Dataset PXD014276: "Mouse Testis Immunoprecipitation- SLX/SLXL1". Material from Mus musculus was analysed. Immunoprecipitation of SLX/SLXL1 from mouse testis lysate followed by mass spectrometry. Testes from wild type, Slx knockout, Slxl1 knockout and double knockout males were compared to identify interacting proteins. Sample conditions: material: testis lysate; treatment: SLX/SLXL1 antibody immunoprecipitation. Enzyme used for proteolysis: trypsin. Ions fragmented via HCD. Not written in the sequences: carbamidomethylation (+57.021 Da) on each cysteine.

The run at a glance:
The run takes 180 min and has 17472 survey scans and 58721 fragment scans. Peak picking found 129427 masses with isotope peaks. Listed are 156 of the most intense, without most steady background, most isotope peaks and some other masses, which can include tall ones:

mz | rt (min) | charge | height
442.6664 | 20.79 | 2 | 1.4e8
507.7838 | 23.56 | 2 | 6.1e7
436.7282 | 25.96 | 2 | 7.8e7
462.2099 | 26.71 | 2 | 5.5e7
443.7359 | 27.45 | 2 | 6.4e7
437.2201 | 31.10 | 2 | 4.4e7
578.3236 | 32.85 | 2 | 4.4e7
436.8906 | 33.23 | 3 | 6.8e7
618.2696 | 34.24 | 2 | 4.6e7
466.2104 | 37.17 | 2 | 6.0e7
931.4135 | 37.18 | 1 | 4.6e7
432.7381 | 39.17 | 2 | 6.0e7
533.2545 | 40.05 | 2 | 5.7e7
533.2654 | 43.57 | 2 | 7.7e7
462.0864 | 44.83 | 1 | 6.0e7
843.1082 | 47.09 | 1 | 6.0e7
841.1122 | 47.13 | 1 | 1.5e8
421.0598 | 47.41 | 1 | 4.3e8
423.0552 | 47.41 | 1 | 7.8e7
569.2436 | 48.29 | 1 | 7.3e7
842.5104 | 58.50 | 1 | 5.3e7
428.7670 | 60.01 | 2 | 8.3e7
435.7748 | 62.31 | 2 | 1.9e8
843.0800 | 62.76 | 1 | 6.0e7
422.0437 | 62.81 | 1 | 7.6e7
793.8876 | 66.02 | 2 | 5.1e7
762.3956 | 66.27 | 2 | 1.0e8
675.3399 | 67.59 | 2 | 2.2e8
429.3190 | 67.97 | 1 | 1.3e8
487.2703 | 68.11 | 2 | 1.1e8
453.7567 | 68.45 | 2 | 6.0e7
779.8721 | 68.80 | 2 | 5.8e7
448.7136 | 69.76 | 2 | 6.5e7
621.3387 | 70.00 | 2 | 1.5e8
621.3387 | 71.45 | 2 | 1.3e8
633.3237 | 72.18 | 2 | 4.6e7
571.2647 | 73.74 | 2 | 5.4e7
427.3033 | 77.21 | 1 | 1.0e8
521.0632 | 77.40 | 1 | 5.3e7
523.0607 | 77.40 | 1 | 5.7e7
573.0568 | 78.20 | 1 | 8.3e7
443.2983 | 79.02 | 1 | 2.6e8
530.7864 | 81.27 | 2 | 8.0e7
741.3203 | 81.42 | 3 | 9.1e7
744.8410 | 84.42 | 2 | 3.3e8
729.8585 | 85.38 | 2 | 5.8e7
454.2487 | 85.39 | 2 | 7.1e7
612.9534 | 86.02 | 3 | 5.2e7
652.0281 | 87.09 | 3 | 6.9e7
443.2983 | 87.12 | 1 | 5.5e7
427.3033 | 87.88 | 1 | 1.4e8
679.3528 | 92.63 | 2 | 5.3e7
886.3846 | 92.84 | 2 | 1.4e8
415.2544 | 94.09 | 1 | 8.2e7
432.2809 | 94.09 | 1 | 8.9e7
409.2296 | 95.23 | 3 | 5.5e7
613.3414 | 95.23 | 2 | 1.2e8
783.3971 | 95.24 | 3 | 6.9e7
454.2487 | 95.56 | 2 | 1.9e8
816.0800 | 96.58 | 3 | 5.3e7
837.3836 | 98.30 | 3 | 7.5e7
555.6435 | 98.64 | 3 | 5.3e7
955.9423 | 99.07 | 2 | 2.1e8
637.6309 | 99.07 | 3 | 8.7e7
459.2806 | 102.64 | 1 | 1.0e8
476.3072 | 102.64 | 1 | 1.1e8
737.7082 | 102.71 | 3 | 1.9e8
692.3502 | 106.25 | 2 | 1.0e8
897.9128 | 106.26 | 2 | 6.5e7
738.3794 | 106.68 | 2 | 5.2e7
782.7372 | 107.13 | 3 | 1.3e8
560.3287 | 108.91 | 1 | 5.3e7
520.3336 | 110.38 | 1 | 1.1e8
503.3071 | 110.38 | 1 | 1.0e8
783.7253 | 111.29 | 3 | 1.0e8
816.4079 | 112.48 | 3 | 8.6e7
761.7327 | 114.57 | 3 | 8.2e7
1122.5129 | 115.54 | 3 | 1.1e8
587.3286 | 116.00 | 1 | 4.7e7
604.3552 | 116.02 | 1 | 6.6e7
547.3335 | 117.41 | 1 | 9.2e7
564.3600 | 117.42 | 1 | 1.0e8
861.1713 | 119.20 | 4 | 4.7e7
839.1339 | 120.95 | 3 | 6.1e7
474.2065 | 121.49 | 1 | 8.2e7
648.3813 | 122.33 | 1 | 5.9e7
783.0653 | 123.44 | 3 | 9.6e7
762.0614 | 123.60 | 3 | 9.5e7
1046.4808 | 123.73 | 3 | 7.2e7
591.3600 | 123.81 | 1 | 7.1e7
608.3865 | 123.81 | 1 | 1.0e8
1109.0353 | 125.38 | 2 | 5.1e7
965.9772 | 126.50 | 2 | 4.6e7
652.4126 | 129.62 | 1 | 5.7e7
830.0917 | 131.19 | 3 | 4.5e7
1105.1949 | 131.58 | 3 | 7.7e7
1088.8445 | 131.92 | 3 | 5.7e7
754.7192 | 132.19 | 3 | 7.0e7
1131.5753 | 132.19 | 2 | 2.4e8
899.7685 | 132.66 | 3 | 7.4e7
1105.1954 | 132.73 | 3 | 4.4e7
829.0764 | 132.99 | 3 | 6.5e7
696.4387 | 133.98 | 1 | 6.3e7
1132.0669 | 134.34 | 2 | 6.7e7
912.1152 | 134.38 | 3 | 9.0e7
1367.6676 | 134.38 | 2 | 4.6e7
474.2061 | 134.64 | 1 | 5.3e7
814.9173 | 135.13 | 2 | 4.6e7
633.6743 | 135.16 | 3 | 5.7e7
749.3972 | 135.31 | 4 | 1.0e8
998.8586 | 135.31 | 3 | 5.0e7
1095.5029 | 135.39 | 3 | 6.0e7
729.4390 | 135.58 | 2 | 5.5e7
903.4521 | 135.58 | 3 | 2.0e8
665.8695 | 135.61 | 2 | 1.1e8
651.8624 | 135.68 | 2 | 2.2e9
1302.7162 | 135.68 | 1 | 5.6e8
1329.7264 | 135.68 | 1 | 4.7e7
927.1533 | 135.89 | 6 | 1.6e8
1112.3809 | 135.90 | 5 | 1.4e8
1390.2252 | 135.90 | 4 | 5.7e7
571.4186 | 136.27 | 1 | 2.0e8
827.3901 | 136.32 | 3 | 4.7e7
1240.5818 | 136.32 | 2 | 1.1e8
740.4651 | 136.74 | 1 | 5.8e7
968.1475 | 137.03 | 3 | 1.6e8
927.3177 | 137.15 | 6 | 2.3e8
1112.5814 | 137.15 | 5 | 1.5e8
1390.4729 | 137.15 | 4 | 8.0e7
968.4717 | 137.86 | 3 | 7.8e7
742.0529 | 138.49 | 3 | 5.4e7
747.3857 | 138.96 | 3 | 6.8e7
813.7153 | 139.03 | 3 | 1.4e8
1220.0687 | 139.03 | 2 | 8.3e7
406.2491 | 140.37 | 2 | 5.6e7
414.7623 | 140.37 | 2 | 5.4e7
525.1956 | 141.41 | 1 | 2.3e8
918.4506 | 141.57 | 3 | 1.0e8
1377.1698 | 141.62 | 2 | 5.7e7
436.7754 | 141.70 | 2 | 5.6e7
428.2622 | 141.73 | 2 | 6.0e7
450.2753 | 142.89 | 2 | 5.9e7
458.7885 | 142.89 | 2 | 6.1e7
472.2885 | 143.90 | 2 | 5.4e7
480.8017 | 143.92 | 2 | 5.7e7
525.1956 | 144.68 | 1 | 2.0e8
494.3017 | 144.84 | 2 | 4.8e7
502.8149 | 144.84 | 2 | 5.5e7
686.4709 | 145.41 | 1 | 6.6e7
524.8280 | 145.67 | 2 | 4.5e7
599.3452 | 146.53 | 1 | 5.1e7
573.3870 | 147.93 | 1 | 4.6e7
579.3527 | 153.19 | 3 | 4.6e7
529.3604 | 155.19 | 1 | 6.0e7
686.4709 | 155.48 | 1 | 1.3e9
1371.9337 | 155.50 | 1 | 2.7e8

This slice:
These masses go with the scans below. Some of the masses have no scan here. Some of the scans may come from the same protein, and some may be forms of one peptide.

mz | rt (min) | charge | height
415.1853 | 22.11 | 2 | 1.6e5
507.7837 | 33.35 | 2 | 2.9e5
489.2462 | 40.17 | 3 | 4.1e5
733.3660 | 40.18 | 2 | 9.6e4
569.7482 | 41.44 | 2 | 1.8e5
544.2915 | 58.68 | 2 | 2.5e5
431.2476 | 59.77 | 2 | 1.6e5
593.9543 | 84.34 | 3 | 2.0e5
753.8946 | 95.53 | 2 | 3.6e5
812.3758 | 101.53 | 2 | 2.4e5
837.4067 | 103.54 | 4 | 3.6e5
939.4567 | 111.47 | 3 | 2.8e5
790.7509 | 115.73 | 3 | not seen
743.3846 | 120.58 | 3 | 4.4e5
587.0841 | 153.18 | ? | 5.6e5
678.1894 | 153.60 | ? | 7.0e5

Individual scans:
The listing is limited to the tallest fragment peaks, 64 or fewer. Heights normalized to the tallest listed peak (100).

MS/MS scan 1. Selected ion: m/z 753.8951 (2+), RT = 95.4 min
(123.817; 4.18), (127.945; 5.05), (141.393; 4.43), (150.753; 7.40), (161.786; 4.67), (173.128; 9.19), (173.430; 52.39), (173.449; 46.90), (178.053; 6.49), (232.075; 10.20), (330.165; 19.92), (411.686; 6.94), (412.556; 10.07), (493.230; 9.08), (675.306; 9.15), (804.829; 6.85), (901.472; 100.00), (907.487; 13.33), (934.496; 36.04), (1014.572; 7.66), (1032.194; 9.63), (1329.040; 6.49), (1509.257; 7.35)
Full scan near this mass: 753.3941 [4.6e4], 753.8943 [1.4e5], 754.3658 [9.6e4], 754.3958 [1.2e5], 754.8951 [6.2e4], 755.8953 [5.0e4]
First choice: SLEYIPSSPASLSR (60%)
Assignments: 901.472 = y(9), 1014.572 = y(10), 330.165 = b(3), 493.230 = b(4), 173.128 = a(2)

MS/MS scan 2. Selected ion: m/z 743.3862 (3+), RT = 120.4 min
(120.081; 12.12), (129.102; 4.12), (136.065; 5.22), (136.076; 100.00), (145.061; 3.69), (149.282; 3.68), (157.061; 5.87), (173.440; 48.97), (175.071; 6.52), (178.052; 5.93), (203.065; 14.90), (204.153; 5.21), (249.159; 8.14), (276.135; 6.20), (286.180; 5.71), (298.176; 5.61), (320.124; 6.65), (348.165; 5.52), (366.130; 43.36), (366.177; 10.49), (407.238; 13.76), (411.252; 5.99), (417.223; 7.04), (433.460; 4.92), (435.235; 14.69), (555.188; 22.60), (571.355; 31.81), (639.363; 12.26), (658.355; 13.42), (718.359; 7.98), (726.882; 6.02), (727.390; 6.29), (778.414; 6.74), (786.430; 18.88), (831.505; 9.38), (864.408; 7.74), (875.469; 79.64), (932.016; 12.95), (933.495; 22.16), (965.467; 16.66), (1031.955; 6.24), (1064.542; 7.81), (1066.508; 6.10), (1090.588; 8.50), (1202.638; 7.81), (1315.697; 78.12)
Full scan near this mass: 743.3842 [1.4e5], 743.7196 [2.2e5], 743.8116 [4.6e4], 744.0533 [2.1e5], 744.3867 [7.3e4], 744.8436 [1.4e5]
First choice: SDYLPVTHPQGSDFLPVLSR (90%)
Assignments: 571.355 = y(5), 286.180 = y(5)++, 831.505 = y(7), 1090.588 = y(10), 1315.697 = y(12), 658.355 = y(12)++, 726.882 = y(13)++, 875.469 = y(16)++, 932.016 = y(17)++, 203.065 = b(2), 366.130 = b(3), 718.359 = y(13)-NH3++, 175.071 = a(2), 145.061 = int(GS), 298.176 = int(PVT), 435.235 = int(PVTH), 120.081 = imm(F), 136.076 = imm(Y), 727.390 = y(13)++ isotope

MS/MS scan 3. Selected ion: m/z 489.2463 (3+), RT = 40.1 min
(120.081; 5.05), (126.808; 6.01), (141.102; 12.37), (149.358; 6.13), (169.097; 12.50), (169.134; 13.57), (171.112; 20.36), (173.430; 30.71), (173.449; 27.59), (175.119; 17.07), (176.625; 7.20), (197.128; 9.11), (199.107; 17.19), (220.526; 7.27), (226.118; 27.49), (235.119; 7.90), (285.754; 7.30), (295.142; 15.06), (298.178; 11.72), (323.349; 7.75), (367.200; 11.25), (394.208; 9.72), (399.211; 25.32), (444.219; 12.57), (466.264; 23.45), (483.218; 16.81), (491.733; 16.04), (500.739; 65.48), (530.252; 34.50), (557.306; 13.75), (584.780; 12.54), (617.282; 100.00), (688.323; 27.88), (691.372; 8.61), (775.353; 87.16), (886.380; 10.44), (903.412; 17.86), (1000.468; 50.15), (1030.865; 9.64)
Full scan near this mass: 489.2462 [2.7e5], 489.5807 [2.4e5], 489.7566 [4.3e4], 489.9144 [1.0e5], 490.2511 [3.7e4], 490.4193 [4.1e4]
First choice: VPTPAPQSASMSHR (99%)
Assignments: 175.119 = y(1), 399.211 = y(3), 530.252 = y(4), 617.282 = y(5), 688.323 = y(6), 775.353 = y(7), 903.412 = y(8), 1000.468 = y(9), 500.739 = y(9)++, 584.780 = y(11)++, 197.128 = b(2), 298.178 = b(3), 466.264 = b(5), 691.372 = b(7), 886.380 = y(8)-NH3, 491.733 = y(9)-H2O++, 169.134 = a(2), 141.102 = int(PA-CO), 169.097 = int(PA), 171.112 = int(PT-CO), 199.107 = int(PT), 226.118 = int(PQ), 367.200 = int(PTPA), 394.208 = int(PAPQ)

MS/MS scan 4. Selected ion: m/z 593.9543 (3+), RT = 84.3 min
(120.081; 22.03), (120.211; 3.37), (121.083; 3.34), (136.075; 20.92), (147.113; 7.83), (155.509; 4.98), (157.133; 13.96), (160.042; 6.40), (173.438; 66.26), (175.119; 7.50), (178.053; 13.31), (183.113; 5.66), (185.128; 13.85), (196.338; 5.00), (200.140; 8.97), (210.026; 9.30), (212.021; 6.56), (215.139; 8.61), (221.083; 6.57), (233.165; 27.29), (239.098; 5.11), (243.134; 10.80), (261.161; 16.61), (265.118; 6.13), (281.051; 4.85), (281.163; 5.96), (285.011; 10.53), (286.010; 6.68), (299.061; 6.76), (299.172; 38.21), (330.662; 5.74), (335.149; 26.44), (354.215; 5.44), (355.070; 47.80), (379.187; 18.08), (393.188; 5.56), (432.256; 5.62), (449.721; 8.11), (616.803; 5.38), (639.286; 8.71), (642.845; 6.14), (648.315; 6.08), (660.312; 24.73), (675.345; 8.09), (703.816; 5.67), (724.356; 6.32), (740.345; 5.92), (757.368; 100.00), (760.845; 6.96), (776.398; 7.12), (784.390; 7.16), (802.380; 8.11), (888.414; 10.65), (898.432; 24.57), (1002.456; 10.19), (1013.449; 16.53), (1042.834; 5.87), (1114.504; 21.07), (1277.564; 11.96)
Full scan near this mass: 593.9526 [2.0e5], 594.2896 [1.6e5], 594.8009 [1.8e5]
First choice: LFLEYTDSSYEEKR (99%)
Assignments: 175.119 = y(1), 432.256 = y(3), 724.356 = y(5), 898.432 = y(7), 449.721 = y(7)++, 1013.449 = y(8), 1114.504 = y(9), 1277.564 = y(10), 639.286 = y(10)++, 703.816 = y(11)++, 261.161 = b(2), 233.165 = a(2), 120.081 = imm(F), 136.075 = imm(Y), 121.083 = imm(F) isotope
Probably co-isolated: ALNMPPLDCR/2 at m/z 593.79, with 185.128 = b(2), 299.172 = b(3), 335.149 = y(2), 660.312 = y(5), 757.368 = y(6), 888.414 = y(7), 1002.456 = y(8)

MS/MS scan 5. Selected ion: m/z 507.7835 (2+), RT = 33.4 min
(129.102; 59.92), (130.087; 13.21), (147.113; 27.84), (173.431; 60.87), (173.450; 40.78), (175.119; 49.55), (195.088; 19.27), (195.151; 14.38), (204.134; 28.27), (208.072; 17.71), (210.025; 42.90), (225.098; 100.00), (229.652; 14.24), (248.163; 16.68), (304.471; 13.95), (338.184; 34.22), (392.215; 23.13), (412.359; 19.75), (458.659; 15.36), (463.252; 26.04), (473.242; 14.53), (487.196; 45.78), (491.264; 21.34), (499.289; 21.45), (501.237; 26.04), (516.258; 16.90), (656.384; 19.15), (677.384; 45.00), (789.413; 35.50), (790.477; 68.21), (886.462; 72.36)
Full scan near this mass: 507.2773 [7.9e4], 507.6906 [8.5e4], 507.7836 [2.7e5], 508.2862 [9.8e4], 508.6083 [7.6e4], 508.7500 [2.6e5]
First choice: SHLTIASTGK (99%)
Assignments: 147.113 = y(1), 204.134 = y(2), 392.215 = y(4), 463.252 = y(5), 677.384 = y(7), 790.477 = y(8), 225.098 = b(2), 338.184 = b(3), 129.102 = y(1)-H2O, 130.087 = y(1)-NH3

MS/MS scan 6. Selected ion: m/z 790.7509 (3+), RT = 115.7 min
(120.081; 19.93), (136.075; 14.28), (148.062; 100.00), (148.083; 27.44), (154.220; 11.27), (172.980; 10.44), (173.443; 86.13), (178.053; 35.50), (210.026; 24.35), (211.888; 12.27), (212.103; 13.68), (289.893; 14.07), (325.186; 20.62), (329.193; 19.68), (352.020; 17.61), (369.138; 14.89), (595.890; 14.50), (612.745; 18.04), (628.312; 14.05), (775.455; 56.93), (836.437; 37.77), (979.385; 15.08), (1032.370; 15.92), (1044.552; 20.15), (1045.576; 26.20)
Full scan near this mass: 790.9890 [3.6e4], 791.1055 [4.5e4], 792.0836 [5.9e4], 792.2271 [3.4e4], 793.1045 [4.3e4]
First choice: NPIVFQPPSQAFPGDPVLHPGR (90%)
Assignments: 329.193 = y(3), 775.455 = y(7), 1044.552 = y(10), 836.437 = y(16)++, 212.103 = b(2), 325.186 = b(3), 628.312 = int(PPSQAF), 120.081 = imm(F)

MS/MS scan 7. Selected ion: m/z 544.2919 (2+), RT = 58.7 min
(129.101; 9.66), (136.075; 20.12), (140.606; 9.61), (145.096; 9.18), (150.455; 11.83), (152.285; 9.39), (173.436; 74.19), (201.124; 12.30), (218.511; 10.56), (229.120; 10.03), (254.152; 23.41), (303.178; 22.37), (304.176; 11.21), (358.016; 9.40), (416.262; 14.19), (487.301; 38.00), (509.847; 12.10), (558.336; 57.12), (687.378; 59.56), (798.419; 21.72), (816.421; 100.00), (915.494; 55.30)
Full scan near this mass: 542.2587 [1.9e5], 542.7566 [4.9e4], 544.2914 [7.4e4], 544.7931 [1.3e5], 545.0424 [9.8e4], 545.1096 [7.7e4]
First choice: ATVEEAALGAR (99%)
Assignments: 303.178 = y(3), 416.262 = y(4), 487.301 = y(5), 558.336 = y(6), 687.378 = y(7), 816.421 = y(8), 915.494 = y(9), 798.419 = y(8)-H2O, 254.152 = b(3)-H2O, 145.096 = a(2), 201.124 = int(TV), 229.120 = int(VE)

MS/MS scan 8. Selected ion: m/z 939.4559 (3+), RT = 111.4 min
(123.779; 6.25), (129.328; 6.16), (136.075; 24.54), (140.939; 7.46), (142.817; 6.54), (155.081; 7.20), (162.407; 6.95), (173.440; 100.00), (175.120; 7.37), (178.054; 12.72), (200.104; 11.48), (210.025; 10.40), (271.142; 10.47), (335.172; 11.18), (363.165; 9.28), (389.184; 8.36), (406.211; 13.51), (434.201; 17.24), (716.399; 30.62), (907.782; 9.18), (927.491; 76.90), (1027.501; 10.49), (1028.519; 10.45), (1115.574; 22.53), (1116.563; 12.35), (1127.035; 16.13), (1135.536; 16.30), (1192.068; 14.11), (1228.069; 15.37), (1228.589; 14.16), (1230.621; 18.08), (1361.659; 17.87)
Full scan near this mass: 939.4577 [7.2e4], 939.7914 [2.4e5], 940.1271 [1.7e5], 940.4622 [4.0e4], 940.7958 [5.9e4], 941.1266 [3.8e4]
First choice: AGAYALSELNNHTLMDSTPNPTETLR (90%)
Assignments: 175.120 = y(1), 716.399 = y(6), 927.491 = y(8), 1028.519 = y(9), 1115.574 = y(10), 1361.659 = y(12), 1027.501 = y(18)++, 1135.536 = y(20)++, 1192.068 = y(21)++, 200.104 = b(3), 363.165 = b(4), 434.201 = b(5), 1127.035 = y(20)-NH3++, 335.172 = a(4), 406.211 = a(5), 136.075 = imm(Y)

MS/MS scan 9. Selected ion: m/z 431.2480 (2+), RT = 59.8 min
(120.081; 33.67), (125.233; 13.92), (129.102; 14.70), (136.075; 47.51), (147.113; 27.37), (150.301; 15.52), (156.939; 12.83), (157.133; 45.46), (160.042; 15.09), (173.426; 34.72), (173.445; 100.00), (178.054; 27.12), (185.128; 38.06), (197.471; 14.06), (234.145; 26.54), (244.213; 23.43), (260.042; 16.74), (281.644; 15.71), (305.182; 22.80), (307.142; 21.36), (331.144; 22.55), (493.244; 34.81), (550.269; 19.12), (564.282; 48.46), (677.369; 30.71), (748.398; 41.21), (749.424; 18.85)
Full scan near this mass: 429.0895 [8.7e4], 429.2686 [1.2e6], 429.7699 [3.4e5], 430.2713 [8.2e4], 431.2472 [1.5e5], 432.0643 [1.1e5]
First choice: IALAGMASK (99%)
Assignments: 147.113 = y(1), 234.145 = y(2), 305.182 = y(3), 493.244 = y(5), 564.282 = y(6), 677.369 = y(7), 748.398 = y(8), 185.128 = b(2), 129.102 = y(1)-H2O, 157.133 = a(2), 331.144 = int(AGMA)

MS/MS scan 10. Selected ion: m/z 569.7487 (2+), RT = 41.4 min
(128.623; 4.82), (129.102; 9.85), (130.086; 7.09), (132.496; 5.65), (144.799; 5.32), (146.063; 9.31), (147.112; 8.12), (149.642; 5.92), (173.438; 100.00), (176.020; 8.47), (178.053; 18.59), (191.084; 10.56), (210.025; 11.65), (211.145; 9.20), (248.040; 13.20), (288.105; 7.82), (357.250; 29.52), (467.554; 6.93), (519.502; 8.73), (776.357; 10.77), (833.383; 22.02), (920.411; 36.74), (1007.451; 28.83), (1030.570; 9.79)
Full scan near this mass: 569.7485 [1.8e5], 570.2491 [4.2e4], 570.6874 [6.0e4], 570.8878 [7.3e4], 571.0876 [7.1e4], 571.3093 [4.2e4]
First choice: MSSGGCSDPLK (99%)
Assignments: 147.112 = y(1), 357.250 = y(3), 776.357 = y(7), 833.383 = y(8), 920.411 = y(9), 1007.451 = y(10), 129.102 = y(1)-H2O, 130.086 = y(1)-NH3, 288.105 = b(3)-H2O, 191.084 = a(2), 211.145 = int(PL)

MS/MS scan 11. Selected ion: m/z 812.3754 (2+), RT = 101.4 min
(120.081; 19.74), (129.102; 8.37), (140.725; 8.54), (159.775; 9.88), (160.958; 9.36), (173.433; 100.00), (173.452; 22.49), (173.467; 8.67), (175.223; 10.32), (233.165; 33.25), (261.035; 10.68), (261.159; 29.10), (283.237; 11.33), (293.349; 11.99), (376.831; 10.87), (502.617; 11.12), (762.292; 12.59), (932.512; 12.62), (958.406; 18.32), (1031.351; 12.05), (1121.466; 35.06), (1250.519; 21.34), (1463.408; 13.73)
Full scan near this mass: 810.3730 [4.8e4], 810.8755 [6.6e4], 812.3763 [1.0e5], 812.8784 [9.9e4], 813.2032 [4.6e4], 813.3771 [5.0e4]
Relative to scan 4, this peptide measures about 156.10 Da lighter. The peaks in common include scan 4's b(2). Shifted by that mass: that scan's y(9) to 958.406 (y(8) here), y(10) to 1121.466 (y(9) here).
First choice: LFLEYTDSSYEEK (90%)
Assignments: 958.406 = y(8), 1121.466 = y(9), 1250.519 = y(10), 261.159 = b(2), 129.102 = y(1)-H2O, 233.165 = a(2), 120.081 = imm(F)

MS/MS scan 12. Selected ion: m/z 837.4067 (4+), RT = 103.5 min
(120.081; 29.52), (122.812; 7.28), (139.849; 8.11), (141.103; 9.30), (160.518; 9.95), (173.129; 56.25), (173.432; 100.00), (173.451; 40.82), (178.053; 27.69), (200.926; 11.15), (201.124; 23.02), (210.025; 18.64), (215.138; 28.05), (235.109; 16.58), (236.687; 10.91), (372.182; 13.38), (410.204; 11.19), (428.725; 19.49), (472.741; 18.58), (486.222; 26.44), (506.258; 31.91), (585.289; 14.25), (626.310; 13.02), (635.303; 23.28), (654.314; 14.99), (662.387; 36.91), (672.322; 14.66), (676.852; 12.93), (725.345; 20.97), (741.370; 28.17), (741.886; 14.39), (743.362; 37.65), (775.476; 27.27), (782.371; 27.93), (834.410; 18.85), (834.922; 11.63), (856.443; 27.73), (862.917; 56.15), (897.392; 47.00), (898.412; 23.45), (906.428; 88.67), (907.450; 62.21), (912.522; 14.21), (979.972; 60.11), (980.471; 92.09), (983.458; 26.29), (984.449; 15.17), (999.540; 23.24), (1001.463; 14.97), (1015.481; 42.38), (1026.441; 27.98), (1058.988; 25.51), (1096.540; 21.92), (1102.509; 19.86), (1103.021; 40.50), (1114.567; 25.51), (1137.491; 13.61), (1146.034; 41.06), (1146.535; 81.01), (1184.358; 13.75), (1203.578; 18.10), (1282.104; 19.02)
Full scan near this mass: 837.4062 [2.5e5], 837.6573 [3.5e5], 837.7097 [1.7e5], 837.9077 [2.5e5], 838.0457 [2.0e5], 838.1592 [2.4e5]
First choice: SLPATTDVSAISSSAFSGGEETHDSHISTIVSR (99%)
Assignments: 662.387 = y(6), 775.476 = y(7), 912.522 = y(8), 999.540 = y(9), 1114.567 = y(10), 676.852 = y(12)++, 741.370 = y(13)++, 834.410 = y(15)++, 862.917 = y(16)++, 906.428 = y(17)++, 979.972 = y(18)++, 1015.481 = y(19)++, 1058.988 = y(20)++, 1102.509 = y(21)++, 1146.034 = y(22)++, 201.124 = b(2), 173.129 = a(2), 486.222 = int(PATTD), 585.289 = int(PATTDV), 120.081 = imm(F), 980.471 = y(18)++ isotope, 1146.535 = y(22)++ isotope

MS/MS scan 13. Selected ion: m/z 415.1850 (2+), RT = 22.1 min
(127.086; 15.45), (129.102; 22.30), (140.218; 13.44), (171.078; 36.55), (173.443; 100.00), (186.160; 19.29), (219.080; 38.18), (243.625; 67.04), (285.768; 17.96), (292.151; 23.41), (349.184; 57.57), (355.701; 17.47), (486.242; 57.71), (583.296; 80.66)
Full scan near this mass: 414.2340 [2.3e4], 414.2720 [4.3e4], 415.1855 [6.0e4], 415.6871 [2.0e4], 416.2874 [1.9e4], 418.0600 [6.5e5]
First choice: DMPHSSR (98%)
Assignments: 349.184 = y(3), 486.242 = y(4), 243.625 = y(4)++, 583.296 = y(5), 292.151 = y(5)++, 219.080 = a(2)

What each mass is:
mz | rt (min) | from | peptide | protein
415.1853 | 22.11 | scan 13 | DMPHSSR | Saxo4
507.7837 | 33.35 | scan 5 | SHLTIASTGK | Garin4
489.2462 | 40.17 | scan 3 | VPTPAPQSASMSHR | a variant or close relative of Saxo4
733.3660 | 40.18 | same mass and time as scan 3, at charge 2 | VPTPAPQSASMSHR | a variant or close relative of Saxo4
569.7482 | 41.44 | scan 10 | MSSGGCSDPLK | Saxo4
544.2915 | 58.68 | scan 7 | ATVEEAALGAR | Garin4
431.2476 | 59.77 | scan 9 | IALAGMASK | Garin4
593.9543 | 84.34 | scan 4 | LFLEYTDSSYEEKR | Gstm7
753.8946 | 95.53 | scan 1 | SLEYIPSSPASLSR (uncertain) | Garin4, if the peptide is right
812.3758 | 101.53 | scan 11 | LFLEYTDSSYEEK | Gstm7
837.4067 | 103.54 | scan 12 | SLPATTDVSAISSSAFSGGEETHDSHISTIVSR | Garin4
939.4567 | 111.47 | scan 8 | AGAYALSELNNHTLMDSTPNPTETLR | Saxo4
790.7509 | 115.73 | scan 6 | NPIVFQPPSQAFPGDPVLHPGR | Saxo4
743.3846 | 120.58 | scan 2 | SDYLPVTHPQGSDFLPVLSR | Saxo4
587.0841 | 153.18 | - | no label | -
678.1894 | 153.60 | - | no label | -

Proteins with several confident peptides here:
- Scans 2, 3, 6, 8, 10 and 13: 6 peptides of Stabilizer of axonemal microtubules 4 (Saxo4, Q148A4) or of its close relatives.
- Scans 4 and 11: 2 peptides of Glutathione S-transferase Mu 7 (Gstm7, Q80W21). These scans cover residues 19-32 of its 218 residues.
- Scans 5, 7, 9 and 12: 4 peptides of Golgi associated RAB2 interactor family member 4 (Garin4, B7XG49). These scans cover residues 236-268, 312-322, 326-335 and 343-351 of its 585 residues. Scan 1 may belong here too.